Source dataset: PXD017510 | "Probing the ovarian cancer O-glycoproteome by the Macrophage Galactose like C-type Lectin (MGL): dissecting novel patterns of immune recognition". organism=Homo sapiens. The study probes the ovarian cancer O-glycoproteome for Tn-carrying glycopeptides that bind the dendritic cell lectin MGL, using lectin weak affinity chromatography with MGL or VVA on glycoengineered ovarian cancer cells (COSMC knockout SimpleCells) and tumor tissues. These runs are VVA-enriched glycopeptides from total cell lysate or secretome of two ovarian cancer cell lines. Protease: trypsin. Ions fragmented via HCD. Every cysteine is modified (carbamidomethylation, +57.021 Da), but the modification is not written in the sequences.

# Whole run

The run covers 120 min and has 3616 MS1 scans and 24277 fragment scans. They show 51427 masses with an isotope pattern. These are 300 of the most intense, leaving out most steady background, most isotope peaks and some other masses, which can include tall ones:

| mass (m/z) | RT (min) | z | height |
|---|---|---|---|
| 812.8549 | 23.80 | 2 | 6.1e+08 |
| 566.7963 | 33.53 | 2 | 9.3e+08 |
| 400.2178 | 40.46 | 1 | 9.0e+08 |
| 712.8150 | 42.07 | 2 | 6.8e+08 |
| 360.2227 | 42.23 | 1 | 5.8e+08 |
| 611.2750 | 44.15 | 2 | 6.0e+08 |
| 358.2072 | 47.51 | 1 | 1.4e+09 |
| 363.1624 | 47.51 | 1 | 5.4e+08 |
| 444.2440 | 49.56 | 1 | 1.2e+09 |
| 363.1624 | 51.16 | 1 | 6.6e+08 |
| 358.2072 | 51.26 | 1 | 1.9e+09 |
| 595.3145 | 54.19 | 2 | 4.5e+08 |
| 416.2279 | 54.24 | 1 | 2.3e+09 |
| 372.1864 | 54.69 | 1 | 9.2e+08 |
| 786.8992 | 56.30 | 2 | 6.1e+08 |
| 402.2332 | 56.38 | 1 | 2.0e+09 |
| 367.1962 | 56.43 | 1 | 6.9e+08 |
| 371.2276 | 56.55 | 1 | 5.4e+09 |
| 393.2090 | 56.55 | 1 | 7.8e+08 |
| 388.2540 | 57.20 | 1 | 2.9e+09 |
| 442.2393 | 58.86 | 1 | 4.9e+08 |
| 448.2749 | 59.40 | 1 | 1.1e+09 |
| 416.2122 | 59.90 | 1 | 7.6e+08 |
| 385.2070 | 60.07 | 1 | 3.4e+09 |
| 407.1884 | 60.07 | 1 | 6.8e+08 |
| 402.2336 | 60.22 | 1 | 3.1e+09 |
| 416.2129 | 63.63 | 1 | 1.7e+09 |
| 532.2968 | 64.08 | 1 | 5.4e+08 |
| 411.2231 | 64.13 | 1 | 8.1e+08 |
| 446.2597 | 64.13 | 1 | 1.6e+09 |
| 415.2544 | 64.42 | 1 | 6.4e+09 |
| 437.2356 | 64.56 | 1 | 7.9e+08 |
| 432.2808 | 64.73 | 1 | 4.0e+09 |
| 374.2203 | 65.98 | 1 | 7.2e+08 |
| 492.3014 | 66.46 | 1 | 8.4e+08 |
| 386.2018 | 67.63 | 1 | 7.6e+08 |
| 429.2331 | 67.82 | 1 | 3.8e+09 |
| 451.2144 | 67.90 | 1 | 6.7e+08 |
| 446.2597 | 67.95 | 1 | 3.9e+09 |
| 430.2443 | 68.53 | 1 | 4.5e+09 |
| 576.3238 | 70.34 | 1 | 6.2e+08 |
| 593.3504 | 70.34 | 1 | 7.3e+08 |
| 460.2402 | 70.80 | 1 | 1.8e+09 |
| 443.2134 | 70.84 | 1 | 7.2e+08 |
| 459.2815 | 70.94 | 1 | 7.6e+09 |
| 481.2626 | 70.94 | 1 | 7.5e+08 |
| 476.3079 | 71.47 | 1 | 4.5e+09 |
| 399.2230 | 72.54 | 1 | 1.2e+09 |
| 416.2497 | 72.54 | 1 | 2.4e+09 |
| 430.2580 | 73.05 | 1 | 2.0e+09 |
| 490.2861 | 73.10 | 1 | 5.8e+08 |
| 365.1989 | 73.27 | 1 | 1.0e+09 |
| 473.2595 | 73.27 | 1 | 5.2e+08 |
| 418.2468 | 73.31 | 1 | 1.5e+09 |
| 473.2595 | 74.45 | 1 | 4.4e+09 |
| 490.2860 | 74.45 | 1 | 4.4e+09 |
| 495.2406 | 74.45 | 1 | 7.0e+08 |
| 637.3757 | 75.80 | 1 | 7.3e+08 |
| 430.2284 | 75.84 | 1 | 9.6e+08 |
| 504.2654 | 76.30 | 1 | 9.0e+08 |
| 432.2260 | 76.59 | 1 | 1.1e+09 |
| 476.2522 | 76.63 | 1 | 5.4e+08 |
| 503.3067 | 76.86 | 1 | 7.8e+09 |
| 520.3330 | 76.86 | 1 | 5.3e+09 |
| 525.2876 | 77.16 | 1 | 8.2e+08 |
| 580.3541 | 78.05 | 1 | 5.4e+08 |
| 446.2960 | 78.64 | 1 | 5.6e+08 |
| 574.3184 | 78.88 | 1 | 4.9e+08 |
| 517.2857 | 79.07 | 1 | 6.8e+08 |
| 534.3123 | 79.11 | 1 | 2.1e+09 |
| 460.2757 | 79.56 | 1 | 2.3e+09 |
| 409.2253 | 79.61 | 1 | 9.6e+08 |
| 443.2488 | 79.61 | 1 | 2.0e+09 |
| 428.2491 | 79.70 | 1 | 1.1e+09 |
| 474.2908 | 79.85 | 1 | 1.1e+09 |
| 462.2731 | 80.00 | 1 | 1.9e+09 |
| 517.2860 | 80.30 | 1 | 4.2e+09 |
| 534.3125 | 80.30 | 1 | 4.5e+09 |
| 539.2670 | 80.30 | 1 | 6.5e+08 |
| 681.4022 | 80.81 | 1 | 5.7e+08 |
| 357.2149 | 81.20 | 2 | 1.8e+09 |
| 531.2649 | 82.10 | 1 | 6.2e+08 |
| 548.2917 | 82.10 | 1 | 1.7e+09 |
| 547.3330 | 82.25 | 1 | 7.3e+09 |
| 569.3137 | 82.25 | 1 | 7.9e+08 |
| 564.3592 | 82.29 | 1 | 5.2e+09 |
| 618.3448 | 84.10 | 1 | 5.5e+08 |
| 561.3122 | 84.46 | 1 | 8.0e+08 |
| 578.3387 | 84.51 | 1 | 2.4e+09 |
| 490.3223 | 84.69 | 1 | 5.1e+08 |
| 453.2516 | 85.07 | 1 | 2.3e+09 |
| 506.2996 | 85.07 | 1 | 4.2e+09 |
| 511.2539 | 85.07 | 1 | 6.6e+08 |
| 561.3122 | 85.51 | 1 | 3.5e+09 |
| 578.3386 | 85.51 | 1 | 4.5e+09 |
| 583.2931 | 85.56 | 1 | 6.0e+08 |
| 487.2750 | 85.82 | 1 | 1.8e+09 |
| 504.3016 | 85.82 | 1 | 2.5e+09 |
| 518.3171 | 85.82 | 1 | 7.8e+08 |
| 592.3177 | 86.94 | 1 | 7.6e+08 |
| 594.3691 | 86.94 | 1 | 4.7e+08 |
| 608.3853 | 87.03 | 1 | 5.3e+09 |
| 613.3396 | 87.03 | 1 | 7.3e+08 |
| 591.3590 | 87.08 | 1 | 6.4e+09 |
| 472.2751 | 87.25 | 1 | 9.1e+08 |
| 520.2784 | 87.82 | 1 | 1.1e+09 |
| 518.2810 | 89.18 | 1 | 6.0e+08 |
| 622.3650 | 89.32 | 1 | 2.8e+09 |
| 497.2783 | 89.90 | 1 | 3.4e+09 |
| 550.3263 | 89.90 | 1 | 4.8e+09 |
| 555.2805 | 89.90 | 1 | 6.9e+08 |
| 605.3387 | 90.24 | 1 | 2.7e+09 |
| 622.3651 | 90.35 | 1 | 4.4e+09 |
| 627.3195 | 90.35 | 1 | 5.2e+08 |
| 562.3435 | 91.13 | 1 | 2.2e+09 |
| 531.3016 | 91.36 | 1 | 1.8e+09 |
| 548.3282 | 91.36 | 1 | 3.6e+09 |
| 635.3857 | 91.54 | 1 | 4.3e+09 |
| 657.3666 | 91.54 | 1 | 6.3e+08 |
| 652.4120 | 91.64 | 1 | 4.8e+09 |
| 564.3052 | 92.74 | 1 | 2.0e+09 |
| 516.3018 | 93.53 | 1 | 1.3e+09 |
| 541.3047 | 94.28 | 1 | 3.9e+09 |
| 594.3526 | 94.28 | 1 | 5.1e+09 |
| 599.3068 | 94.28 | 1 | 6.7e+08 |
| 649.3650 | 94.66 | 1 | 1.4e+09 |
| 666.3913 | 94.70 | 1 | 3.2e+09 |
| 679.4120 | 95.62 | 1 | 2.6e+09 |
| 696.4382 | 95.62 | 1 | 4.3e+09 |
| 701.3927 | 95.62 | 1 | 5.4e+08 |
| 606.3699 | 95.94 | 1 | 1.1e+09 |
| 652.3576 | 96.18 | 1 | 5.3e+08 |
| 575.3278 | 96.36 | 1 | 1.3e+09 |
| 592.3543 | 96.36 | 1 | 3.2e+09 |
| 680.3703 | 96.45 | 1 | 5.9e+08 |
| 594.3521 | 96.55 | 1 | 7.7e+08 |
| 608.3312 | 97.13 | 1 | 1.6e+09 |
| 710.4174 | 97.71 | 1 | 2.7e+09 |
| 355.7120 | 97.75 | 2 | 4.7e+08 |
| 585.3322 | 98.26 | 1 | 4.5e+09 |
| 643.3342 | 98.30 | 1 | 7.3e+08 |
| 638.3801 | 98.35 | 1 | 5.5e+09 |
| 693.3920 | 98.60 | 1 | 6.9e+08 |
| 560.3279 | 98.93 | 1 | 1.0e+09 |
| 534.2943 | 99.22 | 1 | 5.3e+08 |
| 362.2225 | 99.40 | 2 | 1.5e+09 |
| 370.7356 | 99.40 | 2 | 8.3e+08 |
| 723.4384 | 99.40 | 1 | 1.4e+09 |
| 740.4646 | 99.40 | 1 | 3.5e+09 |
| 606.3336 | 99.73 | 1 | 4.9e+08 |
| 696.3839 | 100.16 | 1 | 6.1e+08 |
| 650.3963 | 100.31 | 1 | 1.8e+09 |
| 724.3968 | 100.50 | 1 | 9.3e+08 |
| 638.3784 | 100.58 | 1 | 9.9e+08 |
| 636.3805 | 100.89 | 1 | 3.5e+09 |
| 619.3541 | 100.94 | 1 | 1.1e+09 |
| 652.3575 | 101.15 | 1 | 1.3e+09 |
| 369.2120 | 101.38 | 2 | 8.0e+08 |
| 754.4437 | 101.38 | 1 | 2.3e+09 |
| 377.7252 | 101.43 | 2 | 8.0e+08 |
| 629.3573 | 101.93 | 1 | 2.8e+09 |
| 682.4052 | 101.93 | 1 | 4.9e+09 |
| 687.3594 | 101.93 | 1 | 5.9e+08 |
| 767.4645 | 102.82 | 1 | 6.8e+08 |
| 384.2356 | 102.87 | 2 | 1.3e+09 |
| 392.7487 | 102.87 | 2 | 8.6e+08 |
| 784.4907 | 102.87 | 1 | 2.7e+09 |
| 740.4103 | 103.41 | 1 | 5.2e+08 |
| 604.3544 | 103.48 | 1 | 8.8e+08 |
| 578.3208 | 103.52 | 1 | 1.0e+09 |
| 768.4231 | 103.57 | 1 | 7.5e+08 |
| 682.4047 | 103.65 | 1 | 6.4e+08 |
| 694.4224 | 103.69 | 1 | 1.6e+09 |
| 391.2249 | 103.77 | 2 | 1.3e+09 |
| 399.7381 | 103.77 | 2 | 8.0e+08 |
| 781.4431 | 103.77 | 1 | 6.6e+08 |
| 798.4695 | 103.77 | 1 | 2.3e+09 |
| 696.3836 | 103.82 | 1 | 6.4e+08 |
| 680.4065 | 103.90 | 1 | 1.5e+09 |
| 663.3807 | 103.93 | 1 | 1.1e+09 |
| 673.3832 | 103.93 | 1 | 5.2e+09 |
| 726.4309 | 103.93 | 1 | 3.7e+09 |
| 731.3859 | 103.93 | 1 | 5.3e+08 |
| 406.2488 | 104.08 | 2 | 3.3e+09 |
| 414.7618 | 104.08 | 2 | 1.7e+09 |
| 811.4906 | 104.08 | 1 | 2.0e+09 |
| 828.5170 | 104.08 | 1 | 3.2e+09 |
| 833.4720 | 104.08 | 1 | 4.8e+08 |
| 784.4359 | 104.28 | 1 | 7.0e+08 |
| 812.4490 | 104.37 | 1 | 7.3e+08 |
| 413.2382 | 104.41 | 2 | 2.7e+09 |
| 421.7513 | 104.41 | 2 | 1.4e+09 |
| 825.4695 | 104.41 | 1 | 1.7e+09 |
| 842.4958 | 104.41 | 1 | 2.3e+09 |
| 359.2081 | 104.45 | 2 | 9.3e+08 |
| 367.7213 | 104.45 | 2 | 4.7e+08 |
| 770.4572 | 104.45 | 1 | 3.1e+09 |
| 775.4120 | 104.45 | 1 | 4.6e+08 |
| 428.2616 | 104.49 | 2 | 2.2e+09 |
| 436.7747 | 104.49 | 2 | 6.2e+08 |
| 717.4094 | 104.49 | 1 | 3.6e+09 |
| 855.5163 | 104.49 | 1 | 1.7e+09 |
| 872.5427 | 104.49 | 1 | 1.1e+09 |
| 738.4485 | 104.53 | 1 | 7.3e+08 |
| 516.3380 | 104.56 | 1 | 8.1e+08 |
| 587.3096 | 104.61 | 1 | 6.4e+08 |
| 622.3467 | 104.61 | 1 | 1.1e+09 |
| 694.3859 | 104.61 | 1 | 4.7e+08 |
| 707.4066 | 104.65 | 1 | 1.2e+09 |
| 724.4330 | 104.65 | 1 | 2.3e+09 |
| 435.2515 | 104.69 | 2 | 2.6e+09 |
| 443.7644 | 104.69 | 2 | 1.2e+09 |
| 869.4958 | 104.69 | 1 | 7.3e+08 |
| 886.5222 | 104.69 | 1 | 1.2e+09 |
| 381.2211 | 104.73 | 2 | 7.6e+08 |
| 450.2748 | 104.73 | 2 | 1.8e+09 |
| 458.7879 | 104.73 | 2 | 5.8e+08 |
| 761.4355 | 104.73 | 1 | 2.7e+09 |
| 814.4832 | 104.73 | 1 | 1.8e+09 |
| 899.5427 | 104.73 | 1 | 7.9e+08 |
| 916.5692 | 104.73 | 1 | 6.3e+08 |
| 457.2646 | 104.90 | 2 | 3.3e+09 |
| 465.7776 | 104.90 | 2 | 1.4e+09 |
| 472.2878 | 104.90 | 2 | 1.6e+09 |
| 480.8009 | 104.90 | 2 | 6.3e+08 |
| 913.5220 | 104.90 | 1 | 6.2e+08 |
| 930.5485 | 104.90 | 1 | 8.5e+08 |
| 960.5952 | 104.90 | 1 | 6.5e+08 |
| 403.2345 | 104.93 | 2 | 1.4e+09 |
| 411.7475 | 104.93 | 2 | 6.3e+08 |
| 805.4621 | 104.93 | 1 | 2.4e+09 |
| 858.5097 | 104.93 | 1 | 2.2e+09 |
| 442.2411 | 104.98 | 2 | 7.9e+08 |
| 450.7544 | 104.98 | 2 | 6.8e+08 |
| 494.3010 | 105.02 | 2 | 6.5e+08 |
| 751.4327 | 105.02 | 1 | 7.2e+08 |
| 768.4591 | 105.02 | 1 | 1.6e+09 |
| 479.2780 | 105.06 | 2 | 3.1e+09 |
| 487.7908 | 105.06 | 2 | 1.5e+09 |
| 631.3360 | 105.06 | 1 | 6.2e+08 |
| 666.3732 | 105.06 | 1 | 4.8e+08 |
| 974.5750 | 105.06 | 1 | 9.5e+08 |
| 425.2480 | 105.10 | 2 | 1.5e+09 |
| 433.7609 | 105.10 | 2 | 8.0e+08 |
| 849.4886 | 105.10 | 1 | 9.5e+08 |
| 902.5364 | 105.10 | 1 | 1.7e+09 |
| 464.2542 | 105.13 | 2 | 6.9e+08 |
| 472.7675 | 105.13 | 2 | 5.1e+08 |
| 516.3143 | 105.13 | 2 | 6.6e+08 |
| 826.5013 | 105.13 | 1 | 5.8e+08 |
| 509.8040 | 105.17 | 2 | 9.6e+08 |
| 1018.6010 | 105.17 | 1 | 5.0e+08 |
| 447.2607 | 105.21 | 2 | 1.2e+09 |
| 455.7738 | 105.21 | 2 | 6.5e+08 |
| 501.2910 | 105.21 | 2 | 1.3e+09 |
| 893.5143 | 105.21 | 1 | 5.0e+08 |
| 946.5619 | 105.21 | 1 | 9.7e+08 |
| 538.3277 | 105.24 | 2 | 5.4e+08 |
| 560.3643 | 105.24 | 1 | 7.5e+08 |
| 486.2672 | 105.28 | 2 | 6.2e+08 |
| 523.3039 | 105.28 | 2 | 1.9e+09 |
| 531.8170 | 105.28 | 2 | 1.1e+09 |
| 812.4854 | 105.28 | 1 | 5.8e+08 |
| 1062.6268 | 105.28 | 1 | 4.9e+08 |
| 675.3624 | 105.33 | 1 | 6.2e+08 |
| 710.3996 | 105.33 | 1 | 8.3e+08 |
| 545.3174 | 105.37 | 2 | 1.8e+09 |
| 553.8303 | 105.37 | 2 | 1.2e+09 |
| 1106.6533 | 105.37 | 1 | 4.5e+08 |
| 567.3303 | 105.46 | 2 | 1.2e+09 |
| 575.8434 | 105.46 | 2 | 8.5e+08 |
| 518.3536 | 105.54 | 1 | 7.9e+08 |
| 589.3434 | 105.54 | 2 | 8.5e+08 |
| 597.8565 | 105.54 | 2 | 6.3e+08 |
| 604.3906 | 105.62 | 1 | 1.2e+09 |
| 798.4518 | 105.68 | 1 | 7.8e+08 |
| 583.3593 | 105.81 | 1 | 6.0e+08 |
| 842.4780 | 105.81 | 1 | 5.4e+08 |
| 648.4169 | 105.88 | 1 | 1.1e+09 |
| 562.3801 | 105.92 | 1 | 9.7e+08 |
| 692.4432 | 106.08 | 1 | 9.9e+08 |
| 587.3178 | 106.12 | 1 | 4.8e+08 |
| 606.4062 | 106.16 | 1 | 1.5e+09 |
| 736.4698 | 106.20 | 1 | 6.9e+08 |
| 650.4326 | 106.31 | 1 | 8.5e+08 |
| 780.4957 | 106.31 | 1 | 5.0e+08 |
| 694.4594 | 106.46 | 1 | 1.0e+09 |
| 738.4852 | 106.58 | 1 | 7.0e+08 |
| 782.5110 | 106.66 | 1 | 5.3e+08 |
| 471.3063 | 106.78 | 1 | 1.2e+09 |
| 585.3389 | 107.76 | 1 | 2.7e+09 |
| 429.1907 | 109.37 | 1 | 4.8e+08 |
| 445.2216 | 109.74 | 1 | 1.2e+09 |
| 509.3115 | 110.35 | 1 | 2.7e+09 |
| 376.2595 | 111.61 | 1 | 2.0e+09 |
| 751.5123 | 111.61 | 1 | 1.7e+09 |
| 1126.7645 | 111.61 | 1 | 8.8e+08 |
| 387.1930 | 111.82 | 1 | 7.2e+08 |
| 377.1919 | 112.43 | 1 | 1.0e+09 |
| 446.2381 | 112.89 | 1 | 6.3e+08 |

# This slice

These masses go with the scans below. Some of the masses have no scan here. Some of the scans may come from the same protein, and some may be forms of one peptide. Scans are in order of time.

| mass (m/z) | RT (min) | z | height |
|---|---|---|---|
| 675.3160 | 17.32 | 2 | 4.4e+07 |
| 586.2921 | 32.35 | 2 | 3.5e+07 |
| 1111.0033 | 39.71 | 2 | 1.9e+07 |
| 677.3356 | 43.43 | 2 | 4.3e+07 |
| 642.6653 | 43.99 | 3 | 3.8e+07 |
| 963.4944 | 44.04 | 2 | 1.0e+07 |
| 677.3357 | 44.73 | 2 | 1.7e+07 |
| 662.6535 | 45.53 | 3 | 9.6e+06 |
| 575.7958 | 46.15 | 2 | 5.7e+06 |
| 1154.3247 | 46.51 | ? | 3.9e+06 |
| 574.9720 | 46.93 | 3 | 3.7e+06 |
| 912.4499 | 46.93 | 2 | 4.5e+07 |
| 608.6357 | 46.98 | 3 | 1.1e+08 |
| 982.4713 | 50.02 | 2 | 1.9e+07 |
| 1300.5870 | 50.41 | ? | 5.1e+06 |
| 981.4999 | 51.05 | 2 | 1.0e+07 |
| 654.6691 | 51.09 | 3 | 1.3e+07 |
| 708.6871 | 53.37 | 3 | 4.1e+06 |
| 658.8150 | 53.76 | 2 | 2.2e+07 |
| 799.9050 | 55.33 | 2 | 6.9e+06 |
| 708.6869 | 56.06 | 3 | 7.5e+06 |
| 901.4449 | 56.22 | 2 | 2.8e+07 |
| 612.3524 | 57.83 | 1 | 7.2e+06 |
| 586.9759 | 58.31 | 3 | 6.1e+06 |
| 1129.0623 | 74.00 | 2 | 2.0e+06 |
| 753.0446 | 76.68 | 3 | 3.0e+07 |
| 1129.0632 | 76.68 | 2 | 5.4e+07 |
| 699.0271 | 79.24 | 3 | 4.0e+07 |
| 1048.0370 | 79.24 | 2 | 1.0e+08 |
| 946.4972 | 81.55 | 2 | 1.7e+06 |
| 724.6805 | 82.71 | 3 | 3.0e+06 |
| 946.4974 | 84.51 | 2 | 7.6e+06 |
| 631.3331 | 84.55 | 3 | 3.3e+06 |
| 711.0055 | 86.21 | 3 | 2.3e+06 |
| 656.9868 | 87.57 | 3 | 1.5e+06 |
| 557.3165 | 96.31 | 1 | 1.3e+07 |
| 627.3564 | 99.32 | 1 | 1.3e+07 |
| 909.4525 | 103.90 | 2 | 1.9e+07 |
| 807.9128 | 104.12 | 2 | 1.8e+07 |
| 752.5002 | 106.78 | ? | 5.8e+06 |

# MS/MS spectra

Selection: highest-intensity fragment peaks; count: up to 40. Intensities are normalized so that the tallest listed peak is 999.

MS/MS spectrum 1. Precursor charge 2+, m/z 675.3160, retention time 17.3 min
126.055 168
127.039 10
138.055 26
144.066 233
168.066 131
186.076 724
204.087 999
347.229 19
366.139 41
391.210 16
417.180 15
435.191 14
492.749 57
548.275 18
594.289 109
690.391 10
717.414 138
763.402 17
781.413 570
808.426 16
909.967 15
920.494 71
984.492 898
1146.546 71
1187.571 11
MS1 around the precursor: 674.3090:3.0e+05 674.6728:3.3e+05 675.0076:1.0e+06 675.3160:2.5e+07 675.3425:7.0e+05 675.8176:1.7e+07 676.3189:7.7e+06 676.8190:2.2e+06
Ion assignments: -
Interpretation: unidentified

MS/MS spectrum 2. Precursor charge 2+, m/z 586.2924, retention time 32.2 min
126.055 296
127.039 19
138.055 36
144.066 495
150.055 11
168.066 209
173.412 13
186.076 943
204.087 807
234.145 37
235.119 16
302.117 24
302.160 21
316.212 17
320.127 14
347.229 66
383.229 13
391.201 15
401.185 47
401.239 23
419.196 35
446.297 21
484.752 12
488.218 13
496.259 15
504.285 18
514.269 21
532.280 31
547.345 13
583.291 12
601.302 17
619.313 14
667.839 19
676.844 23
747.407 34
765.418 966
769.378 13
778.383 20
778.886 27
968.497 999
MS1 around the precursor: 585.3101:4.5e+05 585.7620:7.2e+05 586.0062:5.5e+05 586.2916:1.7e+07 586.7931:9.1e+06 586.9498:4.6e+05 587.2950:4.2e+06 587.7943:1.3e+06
Ion assignments: 234.15 is y2 | 347.23 is y3 | 446.30 is y4
Interpretation: MS(+203.08)T(+203.08)VLSK [doubtful]

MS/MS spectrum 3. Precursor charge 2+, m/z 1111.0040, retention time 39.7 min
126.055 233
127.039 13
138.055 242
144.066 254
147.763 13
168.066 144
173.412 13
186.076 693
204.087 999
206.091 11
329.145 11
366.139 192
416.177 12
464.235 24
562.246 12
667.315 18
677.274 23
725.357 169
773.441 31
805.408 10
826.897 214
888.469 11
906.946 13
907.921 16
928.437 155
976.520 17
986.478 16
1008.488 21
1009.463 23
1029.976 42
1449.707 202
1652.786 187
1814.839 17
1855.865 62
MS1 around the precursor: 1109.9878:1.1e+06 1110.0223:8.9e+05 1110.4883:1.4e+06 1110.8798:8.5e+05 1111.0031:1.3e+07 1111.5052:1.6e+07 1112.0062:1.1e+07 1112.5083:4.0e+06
Ion assignments: -
Interpretation: not identified

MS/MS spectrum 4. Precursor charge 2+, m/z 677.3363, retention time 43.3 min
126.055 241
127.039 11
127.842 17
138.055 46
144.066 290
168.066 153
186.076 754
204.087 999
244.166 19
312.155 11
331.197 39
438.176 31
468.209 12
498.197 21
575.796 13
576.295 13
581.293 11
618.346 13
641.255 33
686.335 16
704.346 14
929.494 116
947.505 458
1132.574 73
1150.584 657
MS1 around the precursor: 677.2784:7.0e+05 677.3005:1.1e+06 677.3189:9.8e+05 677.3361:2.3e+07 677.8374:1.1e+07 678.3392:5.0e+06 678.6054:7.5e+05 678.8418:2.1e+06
Ion assignments: -
Interpretation: no peptide assigned

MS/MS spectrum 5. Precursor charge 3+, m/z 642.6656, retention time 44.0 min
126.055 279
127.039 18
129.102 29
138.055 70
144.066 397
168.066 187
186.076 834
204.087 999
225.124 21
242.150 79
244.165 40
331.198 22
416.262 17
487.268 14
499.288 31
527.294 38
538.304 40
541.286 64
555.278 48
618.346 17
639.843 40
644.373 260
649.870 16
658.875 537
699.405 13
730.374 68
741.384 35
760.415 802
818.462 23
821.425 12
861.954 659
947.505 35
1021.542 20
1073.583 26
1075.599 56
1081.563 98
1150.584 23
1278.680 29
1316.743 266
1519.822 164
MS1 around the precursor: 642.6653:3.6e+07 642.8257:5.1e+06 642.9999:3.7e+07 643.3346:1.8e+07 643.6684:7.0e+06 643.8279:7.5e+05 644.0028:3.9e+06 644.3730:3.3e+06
Ion assignments: 129.10 is y1-H2O | 138.06 is ox HexNAc fragment | 144.07 is ox HexNAc fragment | 168.07 is ox HexNAc-2H2O | 186.08 is ox HexNAc-H2O | 204.09 is ox HexNAc | 225.12 is b2-NH3 | 242.15 is b2 | 244.17 is y2 | 331.20 is y3 | 499.29 is b4 | 538.30 is y10++ | 618.35 is y6 | 658.88 is Y0++ | 699.41 is b6 | 760.42 is Y1++ | 818.46 is y8 | 947.51 is y9 | 1073.58 is b10 | 1075.60 is y10 | 1316.74 is Y0 | 1519.82 is Y1
Interpretation: IQKESISSLSPK and O-linked sugar of composition HexNAc3 (+609.238 Da), position not fixed by the fragments [fairly confident]

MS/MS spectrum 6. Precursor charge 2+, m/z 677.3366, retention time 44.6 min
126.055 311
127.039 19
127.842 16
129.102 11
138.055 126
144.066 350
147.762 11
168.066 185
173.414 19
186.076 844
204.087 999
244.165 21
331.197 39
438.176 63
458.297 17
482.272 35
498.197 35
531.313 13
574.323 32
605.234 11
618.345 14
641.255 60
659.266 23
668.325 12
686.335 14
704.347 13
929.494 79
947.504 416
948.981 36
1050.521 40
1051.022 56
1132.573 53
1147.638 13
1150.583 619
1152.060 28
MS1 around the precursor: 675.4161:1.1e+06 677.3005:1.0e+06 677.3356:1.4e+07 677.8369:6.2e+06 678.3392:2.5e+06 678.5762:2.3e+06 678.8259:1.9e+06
Ion assignments: 129.10 is y1-H2O | 138.06 is ox HexNAc fragment | 144.07 is ox HexNAc fragment | 168.07 is ox HexNAc-2H2O | 186.08 is ox HexNAc-H2O | 204.09 is ox HexNAc | 244.17 is y2 | 331.20 is y3 | 531.31 is y5 | 618.35 is y6 | 686.34 is b7-H2O | 704.35 is b7 | 947.50 is Y0 | 1150.58 is Y1
Interpretation: ESISSLSPK plus O-linked sugar of composition HexNAc2 (+406.159 Da), site not determined [fairly confident]

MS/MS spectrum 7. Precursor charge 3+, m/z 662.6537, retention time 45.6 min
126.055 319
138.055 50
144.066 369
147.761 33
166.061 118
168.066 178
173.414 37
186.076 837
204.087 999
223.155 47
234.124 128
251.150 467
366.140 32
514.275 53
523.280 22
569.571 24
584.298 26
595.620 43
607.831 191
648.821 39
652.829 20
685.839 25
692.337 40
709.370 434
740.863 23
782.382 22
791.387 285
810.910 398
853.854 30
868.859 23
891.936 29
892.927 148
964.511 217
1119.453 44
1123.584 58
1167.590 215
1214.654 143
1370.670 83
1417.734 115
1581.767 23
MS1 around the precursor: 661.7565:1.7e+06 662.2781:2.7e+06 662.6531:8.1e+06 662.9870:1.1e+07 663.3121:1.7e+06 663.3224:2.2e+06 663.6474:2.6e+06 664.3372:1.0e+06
Ion assignments: -
Interpretation: no confident match

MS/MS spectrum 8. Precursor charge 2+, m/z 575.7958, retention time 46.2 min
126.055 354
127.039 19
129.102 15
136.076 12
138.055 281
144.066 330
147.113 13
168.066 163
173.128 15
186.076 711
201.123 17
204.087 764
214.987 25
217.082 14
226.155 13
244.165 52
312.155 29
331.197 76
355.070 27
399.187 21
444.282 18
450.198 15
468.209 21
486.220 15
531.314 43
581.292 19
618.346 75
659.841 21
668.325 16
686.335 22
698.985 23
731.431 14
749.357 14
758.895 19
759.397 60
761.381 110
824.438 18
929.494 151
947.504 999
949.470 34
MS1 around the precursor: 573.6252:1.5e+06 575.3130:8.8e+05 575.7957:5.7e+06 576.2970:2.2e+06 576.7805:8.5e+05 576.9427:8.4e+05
Ion assignments: 129.10 is y1-H2O | 138.06 is ox HexNAc fragment | 144.07 is ox HexNAc fragment | 147.11 is y1 | 168.07 is ox HexNAc-2H2O | 173.13 is internal-SI-CO | 186.08 is ox HexNAc-H2O | 201.12 is internal-SI | 204.09 is ox HexNAc | 217.08 is b2 | 226.16 is y2-H2O | 244.17 is y2 | 312.16 is b3-H2O | 331.20 is y3 | 399.19 is b4-H2O | 444.28 is y4 | 486.22 is b5-H2O | 531.31 is y5 | 618.35 is y6 | 686.34 is b7-H2O | 731.43 is y7 | 947.50 is Y0
Interpretation: ESISSLSPK with O-linked sugar of composition HexNAc1 (+203.079 Da) (unlocalised) [fairly confident]

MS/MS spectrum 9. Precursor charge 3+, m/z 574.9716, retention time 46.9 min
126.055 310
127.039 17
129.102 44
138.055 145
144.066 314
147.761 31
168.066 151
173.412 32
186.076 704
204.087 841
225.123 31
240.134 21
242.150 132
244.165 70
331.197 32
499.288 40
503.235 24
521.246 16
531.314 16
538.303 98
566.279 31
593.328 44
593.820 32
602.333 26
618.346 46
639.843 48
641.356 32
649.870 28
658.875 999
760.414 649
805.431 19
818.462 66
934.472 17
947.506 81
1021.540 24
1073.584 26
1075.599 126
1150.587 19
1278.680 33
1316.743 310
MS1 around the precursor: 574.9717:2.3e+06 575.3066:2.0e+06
Ion assignments: 129.10 is y1-H2O | 138.06 is ox HexNAc fragment | 144.07 is ox HexNAc fragment | 168.07 is ox HexNAc-2H2O | 186.08 is ox HexNAc-H2O | 204.09 is ox HexNAc | 225.12 is b2-NH3 | 242.15 is b2 | 244.17 is y2 | 331.20 is y3 | 499.29 is b4 | 531.31 is y5 | 538.30 is y10++ | 593.33 is y11-H2O++ | 593.82 is y11-NH3++ | 602.33 is y11++ | 618.35 is y6 | 658.88 is Y0++ | 760.41 is Y1++ | 818.46 is y8 | 947.51 is y9 | 1073.58 is b10 | 1075.60 is y10 | 1316.74 is Y0
Interpretation: IQKESISSLSPK and O-linked sugar of composition HexNAc2 (+406.159 Da), position not fixed by the fragments [fairly confident]

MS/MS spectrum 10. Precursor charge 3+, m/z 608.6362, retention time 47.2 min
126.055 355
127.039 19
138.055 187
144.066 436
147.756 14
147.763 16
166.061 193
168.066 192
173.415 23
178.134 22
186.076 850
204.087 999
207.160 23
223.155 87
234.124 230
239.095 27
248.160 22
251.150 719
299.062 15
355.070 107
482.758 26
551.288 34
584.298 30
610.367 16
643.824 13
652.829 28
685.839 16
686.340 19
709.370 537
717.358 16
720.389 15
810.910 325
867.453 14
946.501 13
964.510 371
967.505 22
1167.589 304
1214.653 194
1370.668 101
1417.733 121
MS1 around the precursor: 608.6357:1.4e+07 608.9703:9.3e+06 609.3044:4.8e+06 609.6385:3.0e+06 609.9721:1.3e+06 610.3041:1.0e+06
Ion assignments: 138.06 is ox HexNAc fragment | 144.07 is ox HexNAc fragment | 168.07 is ox HexNAc-2H2O | 186.08 is ox HexNAc-H2O | 204.09 is ox HexNAc | 223.16 is a2 | 248.16 is y2 | 251.15 is b2 | 482.76 is y9++ | 551.29 is y10++ | 709.37 is Y1++ | 720.39 is y7 | 867.45 is y8 | 946.50 is y9-H2O | 964.51 is y9 | 967.51 is b9 | 1214.65 is Y0 | 1417.73 is Y1
Interpretation: IHPFSNTAVTK plus O-linked sugar of composition HexNAc3 (+609.238 Da), site not determined [fairly confident]

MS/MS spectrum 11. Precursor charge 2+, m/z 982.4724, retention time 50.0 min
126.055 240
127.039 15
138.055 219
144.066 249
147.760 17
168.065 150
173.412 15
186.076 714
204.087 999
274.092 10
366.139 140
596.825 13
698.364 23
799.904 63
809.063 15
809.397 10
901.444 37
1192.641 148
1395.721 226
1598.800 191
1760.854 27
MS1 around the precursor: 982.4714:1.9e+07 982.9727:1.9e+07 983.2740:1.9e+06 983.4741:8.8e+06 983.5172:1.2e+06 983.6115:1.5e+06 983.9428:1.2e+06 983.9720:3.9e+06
Ion assignments: -
Interpretation: no peptide assigned

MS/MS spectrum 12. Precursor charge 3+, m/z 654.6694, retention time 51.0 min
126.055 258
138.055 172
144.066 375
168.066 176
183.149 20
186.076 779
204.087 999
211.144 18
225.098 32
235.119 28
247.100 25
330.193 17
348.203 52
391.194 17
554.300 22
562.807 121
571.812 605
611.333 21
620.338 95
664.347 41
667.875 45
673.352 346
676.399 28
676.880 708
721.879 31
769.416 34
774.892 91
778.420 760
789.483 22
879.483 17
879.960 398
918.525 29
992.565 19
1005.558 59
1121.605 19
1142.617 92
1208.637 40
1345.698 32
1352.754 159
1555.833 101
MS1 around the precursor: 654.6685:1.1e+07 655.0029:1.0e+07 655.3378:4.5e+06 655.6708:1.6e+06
Ion assignments: 138.06 is ox HexNAc fragment | 144.07 is ox HexNAc fragment | 168.07 is ox HexNAc-2H2O | 183.15 is a2 | 186.08 is ox HexNAc-H2O | 204.09 is ox HexNAc | 211.14 is b2 | 225.10 is internal-HS | 235.12 is internal-PH | 330.19 is b3-H2O | 348.20 is b3 | 562.81 is y10-H2O++ | 571.81 is y10++ | 611.33 is y11-H2O++ | 620.34 is y11++ | 676.40 is y6 | 676.88 is Y0++ | 789.48 is y7 | 918.53 is y8 | 1005.56 is y9 | 1142.62 is y10 | 1352.75 is Y0 | 1555.83 is Y1
Interpretation: LPHSEITTLVSR plus O-linked sugar of composition HexNAc3 (+609.238 Da), site not determined [fairly confident]

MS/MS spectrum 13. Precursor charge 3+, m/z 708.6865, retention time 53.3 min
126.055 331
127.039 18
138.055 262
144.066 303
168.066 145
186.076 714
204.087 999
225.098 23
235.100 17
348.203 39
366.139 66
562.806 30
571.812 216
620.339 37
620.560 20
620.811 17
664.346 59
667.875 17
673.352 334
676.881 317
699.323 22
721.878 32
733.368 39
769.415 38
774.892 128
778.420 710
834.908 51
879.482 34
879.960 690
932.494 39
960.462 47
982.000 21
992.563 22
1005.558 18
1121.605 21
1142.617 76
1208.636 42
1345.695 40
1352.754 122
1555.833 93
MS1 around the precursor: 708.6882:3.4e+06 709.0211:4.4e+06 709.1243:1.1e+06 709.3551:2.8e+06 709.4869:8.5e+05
Ion assignments: -
Interpretation: unassigned

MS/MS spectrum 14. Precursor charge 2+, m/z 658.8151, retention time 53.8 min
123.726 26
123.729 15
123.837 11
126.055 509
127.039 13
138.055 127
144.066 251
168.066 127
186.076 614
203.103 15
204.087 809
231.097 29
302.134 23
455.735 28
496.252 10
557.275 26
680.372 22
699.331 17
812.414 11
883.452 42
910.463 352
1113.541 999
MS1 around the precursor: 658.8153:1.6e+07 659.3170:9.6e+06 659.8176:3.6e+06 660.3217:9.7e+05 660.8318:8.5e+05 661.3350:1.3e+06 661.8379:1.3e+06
Ion assignments: 138.06 is ox HexNAc fragment | 144.07 is ox HexNAc fragment | 168.07 is ox HexNAc-2H2O | 186.08 is ox HexNAc-H2O | 203.10 is a2 | 204.09 is ox HexNAc | 231.10 is b2 | 302.13 is b3 | 455.74 is Y0++ | 496.25 is y4 | 557.28 is Y1++ | 680.37 is y6 | 910.46 is Y0 | 1113.54 is Y1
Interpretation: TEAISFSR plus O-linked sugar of composition HexNAc2 (+406.159 Da), site not determined [fairly confident]

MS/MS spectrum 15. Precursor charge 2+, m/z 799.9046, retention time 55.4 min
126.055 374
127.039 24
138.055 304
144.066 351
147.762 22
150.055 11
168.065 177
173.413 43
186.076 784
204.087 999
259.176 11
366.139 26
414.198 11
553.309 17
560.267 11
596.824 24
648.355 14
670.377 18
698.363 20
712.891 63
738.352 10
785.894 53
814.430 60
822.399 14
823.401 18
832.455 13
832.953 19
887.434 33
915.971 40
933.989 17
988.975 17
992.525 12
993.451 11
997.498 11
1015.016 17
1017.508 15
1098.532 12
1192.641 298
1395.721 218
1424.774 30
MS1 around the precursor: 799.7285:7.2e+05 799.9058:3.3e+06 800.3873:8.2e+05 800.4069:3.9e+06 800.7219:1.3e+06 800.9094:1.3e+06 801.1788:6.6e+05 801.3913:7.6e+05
Ion assignments: -
Interpretation: no reliable match

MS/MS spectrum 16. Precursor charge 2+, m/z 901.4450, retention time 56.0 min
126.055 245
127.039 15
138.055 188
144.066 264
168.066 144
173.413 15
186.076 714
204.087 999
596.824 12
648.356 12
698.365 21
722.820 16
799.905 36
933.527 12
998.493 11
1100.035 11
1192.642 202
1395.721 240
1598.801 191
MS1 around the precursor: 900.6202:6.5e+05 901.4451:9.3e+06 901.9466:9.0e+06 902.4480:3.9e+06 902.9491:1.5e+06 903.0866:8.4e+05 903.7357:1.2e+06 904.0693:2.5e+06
Ion assignments: -
Interpretation: unidentified

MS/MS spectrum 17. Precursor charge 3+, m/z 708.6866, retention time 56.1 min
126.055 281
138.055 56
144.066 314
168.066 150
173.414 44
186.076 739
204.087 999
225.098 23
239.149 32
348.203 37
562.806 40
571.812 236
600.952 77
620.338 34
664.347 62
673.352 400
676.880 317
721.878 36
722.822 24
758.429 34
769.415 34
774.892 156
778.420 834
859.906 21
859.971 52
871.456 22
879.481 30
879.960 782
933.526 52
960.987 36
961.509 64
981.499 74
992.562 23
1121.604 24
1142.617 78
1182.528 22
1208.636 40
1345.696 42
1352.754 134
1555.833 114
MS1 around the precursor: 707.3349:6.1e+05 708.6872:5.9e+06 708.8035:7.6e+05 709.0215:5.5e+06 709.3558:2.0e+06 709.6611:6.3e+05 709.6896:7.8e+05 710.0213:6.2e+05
Ion assignments: -
Interpretation: none found

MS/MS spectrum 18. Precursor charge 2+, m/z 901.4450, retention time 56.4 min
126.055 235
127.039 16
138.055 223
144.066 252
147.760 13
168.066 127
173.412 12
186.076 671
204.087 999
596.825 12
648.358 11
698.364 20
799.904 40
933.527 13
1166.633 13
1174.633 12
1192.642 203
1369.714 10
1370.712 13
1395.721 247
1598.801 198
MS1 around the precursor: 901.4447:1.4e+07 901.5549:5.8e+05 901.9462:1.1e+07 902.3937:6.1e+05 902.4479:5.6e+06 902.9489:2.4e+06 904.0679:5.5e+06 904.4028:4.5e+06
Ion assignments: -
Interpretation: none found

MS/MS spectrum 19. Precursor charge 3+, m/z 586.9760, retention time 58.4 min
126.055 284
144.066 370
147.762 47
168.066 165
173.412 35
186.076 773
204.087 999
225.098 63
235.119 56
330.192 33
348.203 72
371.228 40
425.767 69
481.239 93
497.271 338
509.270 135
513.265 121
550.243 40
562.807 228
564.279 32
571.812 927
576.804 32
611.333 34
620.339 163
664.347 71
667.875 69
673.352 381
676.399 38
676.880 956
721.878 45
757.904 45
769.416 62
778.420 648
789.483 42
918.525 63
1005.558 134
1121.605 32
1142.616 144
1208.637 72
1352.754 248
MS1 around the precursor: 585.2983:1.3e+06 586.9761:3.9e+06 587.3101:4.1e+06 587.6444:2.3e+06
Ion assignments: -
Interpretation: no confident match

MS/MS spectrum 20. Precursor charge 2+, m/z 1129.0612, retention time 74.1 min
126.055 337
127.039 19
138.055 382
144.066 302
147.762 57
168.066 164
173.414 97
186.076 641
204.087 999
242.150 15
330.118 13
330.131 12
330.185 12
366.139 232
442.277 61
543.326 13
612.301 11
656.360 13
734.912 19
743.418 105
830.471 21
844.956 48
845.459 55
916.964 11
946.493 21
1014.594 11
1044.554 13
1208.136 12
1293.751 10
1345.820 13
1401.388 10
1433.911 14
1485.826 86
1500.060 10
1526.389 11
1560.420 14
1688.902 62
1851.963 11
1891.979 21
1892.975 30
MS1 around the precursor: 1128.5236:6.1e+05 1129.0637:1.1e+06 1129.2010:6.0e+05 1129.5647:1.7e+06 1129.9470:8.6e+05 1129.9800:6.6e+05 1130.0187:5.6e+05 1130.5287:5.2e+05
Ion assignments: -
Interpretation: no confident match

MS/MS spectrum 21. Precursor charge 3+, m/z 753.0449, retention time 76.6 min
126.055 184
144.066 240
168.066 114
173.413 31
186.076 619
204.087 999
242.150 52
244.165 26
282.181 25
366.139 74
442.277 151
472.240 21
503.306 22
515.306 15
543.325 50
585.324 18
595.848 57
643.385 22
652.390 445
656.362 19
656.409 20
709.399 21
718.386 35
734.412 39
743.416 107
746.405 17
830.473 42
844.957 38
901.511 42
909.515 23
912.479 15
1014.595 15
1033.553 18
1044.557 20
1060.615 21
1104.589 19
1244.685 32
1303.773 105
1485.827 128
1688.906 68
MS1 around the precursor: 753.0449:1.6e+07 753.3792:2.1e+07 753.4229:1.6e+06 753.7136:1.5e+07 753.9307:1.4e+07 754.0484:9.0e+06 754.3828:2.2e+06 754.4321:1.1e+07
Ion assignments: 144.07 is ox HexNAc fragment | 168.07 is ox HexNAc-2H2O | 186.08 is ox HexNAc-H2O | 204.09 is ox HexNAc | 242.15 is b2 | 366.14 is ox HexHexNAc | 442.28 is y4 | 472.24 is b4 | 543.33 is y5 | 585.32 is b5 | 656.36 is b6 | 656.41 is y6 | 743.42 is Y0++ | 830.47 is y8 | 844.96 is Y1++ | 901.51 is y9 | 1014.60 is y10 | 1044.56 is b10 | 1244.69 is y12 | 1485.83 is Y0 | 1688.91 is Y1
Interpretation: IQTELASSLTPGLR with O-linked sugar of composition HexNAc3Hex1 (+771.291 Da) (unlocalised) [fairly confident]

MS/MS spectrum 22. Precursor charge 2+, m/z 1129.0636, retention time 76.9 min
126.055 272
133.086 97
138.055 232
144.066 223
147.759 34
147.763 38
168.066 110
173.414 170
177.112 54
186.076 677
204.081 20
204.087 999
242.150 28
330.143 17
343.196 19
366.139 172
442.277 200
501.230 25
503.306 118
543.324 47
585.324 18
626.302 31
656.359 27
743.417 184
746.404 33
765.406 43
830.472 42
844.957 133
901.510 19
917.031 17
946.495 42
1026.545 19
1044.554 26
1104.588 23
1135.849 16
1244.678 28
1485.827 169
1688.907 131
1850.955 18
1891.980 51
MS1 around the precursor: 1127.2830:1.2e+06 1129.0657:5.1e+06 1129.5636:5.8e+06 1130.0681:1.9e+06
Ion assignments: 138.06 is ox HexNAc fragment | 144.07 is ox HexNAc fragment | 168.07 is ox HexNAc-2H2O | 186.08 is ox HexNAc-H2O | 204.09 is ox HexNAc | 242.15 is b2 | 343.20 is b3 | 366.14 is ox HexHexNAc | 442.28 is y4 | 543.32 is y5 | 585.32 is b5 | 656.36 is b6 | 743.42 is Y0++ | 830.47 is y8 | 844.96 is Y1++ | 901.51 is y9 | 1026.55 is b10-H2O | 1044.55 is b10 | 1244.68 is y12 | 1485.83 is Y0 | 1688.91 is Y1
Interpretation: IQTELASSLTPGLR and O-linked sugar of composition HexNAc3Hex1 (+771.291 Da), position not fixed by the fragments [fairly confident]

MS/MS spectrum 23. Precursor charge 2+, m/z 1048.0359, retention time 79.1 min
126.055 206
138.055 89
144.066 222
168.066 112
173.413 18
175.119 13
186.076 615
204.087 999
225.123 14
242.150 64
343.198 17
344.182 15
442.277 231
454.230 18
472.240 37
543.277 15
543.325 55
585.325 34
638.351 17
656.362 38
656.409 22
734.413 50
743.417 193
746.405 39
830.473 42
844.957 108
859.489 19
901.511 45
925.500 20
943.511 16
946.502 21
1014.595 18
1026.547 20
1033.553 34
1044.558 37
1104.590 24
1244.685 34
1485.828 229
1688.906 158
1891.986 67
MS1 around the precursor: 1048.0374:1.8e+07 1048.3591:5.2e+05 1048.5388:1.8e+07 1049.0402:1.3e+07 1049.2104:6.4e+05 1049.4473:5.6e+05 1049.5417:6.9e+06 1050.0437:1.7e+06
Ion assignments: 138.06 is ox HexNAc fragment | 144.07 is ox HexNAc fragment | 168.07 is ox HexNAc-2H2O | 175.12 is y1 | 186.08 is ox HexNAc-H2O | 204.09 is ox HexNAc | 225.12 is b2-NH3 | 242.15 is b2 | 343.20 is b3 | 344.18 is internal-TEL | 442.28 is y4 | 454.23 is b4-H2O | 472.24 is b4 | 543.33 is y5 | 585.33 is b5 | 638.35 is b6-H2O | 656.36 is b6 | 656.41 is y6 | 743.42 is Y0++ | 830.47 is y8 | 844.96 is Y1++ | 901.51 is y9 | 925.50 is b9-H2O | 943.51 is b9 | 1014.60 is y10 | 1026.55 is b10-H2O | 1044.56 is b10 | 1244.69 is y12 | 1485.83 is Y0 | 1688.91 is Y1
Interpretation: IQTELASSLTPGLR, carrying O-linked sugar of composition HexNAc3 (+609.238 Da) at an undetermined site [fairly confident]

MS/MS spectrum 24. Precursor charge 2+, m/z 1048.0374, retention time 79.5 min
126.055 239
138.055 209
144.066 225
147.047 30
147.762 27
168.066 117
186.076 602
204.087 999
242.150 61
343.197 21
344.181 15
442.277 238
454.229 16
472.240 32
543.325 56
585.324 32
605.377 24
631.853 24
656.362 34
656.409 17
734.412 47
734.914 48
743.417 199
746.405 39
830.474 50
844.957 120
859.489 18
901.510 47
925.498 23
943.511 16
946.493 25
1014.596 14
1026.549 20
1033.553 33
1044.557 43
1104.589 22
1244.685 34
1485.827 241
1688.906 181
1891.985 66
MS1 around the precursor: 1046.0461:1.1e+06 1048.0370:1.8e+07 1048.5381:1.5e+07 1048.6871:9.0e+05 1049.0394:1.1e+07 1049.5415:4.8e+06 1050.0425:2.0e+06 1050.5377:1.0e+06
Ion assignments: 138.06 is ox HexNAc fragment | 144.07 is ox HexNAc fragment | 168.07 is ox HexNAc-2H2O | 186.08 is ox HexNAc-H2O | 204.09 is ox HexNAc | 242.15 is b2 | 343.20 is b3 | 344.18 is internal-TEL | 442.28 is y4 | 454.23 is b4-H2O | 472.24 is b4 | 543.33 is y5 | 585.32 is b5 | 656.36 is b6 | 656.41 is y6 | 743.42 is Y0++ | 830.47 is y8 | 844.96 is Y1++ | 901.51 is y9 | 925.50 is b9-H2O | 943.51 is b9 | 1014.60 is y10 | 1026.55 is b10-H2O | 1044.56 is b10 | 1244.69 is y12 | 1485.83 is Y0 | 1688.91 is Y1
Interpretation: IQTELASSLTPGLR with O-linked sugar of composition HexNAc3 (+609.238 Da) (unlocalised) [fairly confident]

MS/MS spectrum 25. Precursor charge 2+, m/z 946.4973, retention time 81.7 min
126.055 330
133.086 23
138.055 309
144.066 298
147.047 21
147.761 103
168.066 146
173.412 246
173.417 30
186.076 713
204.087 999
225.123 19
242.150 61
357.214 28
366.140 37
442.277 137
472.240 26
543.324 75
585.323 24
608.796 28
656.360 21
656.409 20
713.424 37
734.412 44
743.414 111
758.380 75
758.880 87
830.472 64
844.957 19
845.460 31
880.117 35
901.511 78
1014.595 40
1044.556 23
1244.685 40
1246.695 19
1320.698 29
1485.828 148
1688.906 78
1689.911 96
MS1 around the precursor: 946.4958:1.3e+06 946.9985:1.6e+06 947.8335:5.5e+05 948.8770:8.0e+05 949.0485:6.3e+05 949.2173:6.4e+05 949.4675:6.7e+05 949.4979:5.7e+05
Ion assignments: 225.12 is b2-NH3 | 242.15 is b2 | 442.28 is y4 | 472.24 is b4 | 543.32 is y5 | 585.32 is b5 | 656.36 is b6 | 656.41 is y6
Interpretation: IQTELAS(+203.08)S(+203.08)LTPGLR [tentative]

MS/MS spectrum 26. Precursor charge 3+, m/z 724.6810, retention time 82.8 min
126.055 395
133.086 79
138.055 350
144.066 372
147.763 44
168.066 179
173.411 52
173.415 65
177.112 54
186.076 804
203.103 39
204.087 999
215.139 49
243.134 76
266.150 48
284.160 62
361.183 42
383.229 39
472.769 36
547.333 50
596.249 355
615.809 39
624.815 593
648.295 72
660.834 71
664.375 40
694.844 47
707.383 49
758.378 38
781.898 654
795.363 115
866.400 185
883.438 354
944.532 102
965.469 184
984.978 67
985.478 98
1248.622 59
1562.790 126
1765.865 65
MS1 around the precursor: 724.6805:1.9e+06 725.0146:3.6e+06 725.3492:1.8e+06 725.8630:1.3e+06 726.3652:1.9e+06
Ion assignments: -
Interpretation: no peptide assigned

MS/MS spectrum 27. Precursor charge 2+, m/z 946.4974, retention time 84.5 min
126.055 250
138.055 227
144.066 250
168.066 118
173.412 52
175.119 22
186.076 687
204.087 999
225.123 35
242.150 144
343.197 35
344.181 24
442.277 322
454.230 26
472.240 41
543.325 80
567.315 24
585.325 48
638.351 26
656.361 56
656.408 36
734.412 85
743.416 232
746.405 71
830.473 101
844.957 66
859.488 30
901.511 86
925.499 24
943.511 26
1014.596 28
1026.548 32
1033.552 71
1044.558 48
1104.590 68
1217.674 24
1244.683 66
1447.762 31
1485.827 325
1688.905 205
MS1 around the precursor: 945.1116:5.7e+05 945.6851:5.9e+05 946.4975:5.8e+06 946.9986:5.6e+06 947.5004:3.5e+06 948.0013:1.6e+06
Ion assignments: 138.06 is ox HexNAc fragment | 144.07 is ox HexNAc fragment | 168.07 is ox HexNAc-2H2O | 175.12 is y1 | 186.08 is ox HexNAc-H2O | 204.09 is ox HexNAc | 225.12 is b2-NH3 | 242.15 is b2 | 343.20 is b3 | 344.18 is internal-TEL | 442.28 is y4 | 454.23 is b4-H2O | 472.24 is b4 | 543.33 is y5 | 567.32 is b5-H2O | 585.33 is b5 | 638.35 is b6-H2O | 656.36 is b6 | 656.41 is y6 | 743.42 is Y0++ | 830.47 is y8 | 844.96 is Y1++ | 901.51 is y9 | 925.50 is b9-H2O | 943.51 is b9 | 1014.60 is y10 | 1026.55 is b10-H2O | 1044.56 is b10 | 1244.68 is y12 | 1485.83 is Y0 | 1688.91 is Y1
Interpretation: IQTELASSLTPGLR with O-linked sugar of composition HexNAc2 (+406.159 Da); the site is not settled [fairly confident]

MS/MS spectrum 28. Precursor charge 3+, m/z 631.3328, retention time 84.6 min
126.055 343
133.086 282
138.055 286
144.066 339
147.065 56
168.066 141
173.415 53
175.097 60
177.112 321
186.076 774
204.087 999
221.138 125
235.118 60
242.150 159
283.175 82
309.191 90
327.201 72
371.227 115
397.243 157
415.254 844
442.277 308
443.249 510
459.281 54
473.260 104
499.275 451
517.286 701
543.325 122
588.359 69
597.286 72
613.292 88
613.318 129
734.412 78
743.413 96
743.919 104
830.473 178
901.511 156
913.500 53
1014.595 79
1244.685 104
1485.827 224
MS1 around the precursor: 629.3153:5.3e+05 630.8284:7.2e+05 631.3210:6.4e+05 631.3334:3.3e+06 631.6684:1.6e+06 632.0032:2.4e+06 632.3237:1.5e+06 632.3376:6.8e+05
Ion assignments: 138.06 is ox HexNAc fragment | 144.07 is ox HexNAc fragment | 168.07 is ox HexNAc-2H2O | 186.08 is ox HexNAc-H2O | 204.09 is ox HexNAc | 242.15 is b2 | 442.28 is y4 | 543.33 is y5 | 743.41 is Y0++ | 743.92 is Y0++ isotope | 830.47 is y8 | 901.51 is y9 | 1014.60 is y10 | 1244.69 is y12 | 1485.83 is Y0
Interpretation: IQTELASSLTPGLR and O-linked sugar of composition HexNAc2 (+406.159 Da), position not fixed by the fragments [fairly confident]

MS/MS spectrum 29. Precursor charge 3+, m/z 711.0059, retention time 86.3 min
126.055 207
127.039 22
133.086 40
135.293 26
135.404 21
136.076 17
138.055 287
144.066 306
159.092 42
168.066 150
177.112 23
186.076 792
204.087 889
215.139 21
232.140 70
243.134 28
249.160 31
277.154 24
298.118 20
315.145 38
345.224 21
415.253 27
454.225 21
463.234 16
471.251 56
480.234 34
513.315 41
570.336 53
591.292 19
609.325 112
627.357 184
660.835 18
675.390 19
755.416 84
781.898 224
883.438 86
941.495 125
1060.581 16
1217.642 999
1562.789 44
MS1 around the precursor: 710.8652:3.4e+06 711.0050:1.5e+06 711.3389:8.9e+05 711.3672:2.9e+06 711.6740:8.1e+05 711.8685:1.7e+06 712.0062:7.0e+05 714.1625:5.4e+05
Ion assignments: -
Interpretation: no confident match

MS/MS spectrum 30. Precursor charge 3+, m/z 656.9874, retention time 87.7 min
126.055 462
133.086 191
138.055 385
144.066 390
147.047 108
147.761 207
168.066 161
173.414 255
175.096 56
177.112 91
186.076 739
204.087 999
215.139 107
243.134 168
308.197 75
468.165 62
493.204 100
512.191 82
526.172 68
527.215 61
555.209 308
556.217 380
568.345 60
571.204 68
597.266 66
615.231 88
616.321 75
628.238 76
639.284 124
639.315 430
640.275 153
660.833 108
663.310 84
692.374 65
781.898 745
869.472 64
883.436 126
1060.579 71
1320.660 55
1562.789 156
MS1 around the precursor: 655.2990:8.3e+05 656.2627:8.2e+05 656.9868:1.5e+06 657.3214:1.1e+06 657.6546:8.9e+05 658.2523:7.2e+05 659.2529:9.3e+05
Ion assignments: -
Interpretation: none found

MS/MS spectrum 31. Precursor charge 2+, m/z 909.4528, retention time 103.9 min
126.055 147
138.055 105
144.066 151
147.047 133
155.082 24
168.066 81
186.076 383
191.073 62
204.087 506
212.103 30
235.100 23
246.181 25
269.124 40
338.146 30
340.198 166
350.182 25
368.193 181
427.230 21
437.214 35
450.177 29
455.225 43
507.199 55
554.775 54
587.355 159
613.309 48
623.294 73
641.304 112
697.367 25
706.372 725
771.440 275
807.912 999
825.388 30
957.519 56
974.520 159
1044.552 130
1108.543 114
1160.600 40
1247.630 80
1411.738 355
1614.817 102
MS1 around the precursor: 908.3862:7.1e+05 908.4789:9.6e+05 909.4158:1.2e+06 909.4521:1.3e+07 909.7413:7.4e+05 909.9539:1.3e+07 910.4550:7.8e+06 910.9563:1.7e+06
Ion assignments: 138.06 is ox HexNAc fragment | 144.07 is ox HexNAc fragment | 155.08 is b2 | 168.07 is ox HexNAc-2H2O | 186.08 is ox HexNAc-H2O | 204.09 is ox HexNAc | 212.10 is b3 | 246.18 is y2 | 269.12 is b4 | 340.20 is a5 | 350.18 is b5-H2O | 368.19 is b5 | 427.23 is a6 | 437.21 is b6-H2O | 455.23 is b6 | 587.36 is y5 | 613.31 is a7 | 623.29 is b7-H2O | 641.30 is b7 | 706.37 is Y0++ | 771.44 is y7 | 807.91 is Y1++ | 825.39 is b9 | 957.52 is y8 | 1044.55 is y9 | 1247.63 is b13-H2O | 1411.74 is Y0 | 1614.82 is Y1
Interpretation: GPGGVSWPSPPFVK and O-linked sugar of composition HexNAc2 (+406.159 Da), position not fixed by the fragments [fairly confident]

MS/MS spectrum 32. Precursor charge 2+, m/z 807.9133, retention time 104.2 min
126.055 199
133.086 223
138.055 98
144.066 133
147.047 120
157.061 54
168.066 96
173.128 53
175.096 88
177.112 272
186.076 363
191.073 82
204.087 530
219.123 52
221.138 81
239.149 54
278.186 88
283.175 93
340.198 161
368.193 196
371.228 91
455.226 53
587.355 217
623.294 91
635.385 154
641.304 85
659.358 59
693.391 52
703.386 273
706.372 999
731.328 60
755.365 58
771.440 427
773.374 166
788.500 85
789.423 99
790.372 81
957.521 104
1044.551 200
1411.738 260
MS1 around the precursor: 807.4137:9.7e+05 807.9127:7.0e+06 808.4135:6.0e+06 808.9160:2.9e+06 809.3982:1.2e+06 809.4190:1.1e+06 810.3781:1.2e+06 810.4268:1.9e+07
Ion assignments: -
Interpretation: unknown

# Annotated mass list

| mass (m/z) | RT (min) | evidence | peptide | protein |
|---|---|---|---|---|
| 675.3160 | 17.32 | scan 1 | unknown | - |
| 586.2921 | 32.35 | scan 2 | MS(+203.08)T(+203.08)VLSK (only a guess) | MUC16, if the peptide is right |
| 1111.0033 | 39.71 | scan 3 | unknown | - |
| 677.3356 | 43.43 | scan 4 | unknown | - |
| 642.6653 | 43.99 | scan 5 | IQKESISSLSPK plus O-linked sugar of composition HexNAc3 (+609.238 Da), site not determined | MUC16 |
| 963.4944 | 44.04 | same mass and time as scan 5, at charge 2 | IQKESISSLSPK + O-linked sugar of composition HexNAc3 (+609.238 Da) (site open) | MUC16 |
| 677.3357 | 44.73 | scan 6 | ESISSLSPK and O-linked sugar of composition HexNAc2 (+406.159 Da), position not fixed by the fragments | MUC16 |
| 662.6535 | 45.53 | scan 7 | unknown | - |
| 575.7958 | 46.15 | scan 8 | ESISSLSPK, carrying O-linked sugar of composition HexNAc1 (+203.079 Da) at an undetermined site | MUC16 |
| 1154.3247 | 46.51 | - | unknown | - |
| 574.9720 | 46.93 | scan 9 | IQKESISSLSPK with O-linked sugar of composition HexNAc2 (+406.159 Da); the site is not settled | MUC16 |
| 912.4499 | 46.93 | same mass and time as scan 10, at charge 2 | IHPFSNTAVTK and O-linked sugar of composition HexNAc3 (+609.238 Da), position not fixed by the fragments | MUC16 |
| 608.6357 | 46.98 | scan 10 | IHPFSNTAVTK with O-linked sugar of composition HexNAc3 (+609.238 Da); the site is not settled | MUC16 |
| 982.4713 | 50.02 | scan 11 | unknown | - |
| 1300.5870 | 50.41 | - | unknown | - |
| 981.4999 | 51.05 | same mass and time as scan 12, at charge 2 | LPHSEITTLVSR + O-linked sugar of composition HexNAc3 (+609.238 Da) (site open) | MUC16 |
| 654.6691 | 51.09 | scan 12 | LPHSEITTLVSR plus O-linked sugar of composition HexNAc3 (+609.238 Da), site not determined | MUC16 |
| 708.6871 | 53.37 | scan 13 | unknown | - |
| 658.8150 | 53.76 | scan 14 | TEAISFSR and O-linked sugar of composition HexNAc2 (+406.159 Da), position not fixed by the fragments | MUC16 |
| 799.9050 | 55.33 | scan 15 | unknown | - |
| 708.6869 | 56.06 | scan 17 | unknown | - |
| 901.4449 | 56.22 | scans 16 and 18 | unknown | - |
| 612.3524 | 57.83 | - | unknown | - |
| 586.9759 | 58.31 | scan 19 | unknown | - |
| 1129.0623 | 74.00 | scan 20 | unknown | - |
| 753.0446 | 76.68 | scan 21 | IQTELASSLTPGLR with O-linked sugar of composition HexNAc3Hex1 (+771.291 Da) (unlocalised) | MUC16 |
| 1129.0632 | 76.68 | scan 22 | IQTELASSLTPGLR plus O-linked sugar of composition HexNAc3Hex1 (+771.291 Da), site not determined | MUC16 |
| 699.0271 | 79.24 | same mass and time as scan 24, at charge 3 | IQTELASSLTPGLR with O-linked sugar of composition HexNAc3 (+609.238 Da); the site is not settled | MUC16 |
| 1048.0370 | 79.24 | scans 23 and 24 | IQTELASSLTPGLR and O-linked sugar of composition HexNAc3 (+609.238 Da), position not fixed by the fragments | MUC16 |
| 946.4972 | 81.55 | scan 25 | IQTELAS(+203.08)S(+203.08)LTPGLR (only a guess) | MUC16, if the peptide is right |
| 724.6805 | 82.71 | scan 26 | unknown | - |
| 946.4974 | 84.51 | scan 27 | IQTELASSLTPGLR + O-linked sugar of composition HexNAc2 (+406.159 Da) (site open) | MUC16 |
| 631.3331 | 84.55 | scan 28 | IQTELASSLTPGLR and O-linked sugar of composition HexNAc2 (+406.159 Da), position not fixed by the fragments | MUC16 |
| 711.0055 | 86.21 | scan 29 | unknown | - |
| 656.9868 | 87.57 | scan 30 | unknown | - |
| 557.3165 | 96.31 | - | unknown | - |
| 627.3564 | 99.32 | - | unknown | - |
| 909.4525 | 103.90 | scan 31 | GPGGVSWPSPPFVK, carrying O-linked sugar of composition HexNAc2 (+406.159 Da) at an undetermined site | MUC16 |
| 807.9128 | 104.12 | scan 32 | unknown | - |
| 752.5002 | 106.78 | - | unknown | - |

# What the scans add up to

- Scans 5, 6, 8, 9, 10, 12, 14, 21, 22, 23, 24, 27, 28 and 31: 7 peptides of Mucin-16 (MUC16, Q8WXI7). These scans cover residues 7236-7247, 7362-7373, 7471-7481, 7577-7584, 7669-7682 and 7821-7834 of its 14507 residues. Scans 2 and 25 may belong here too.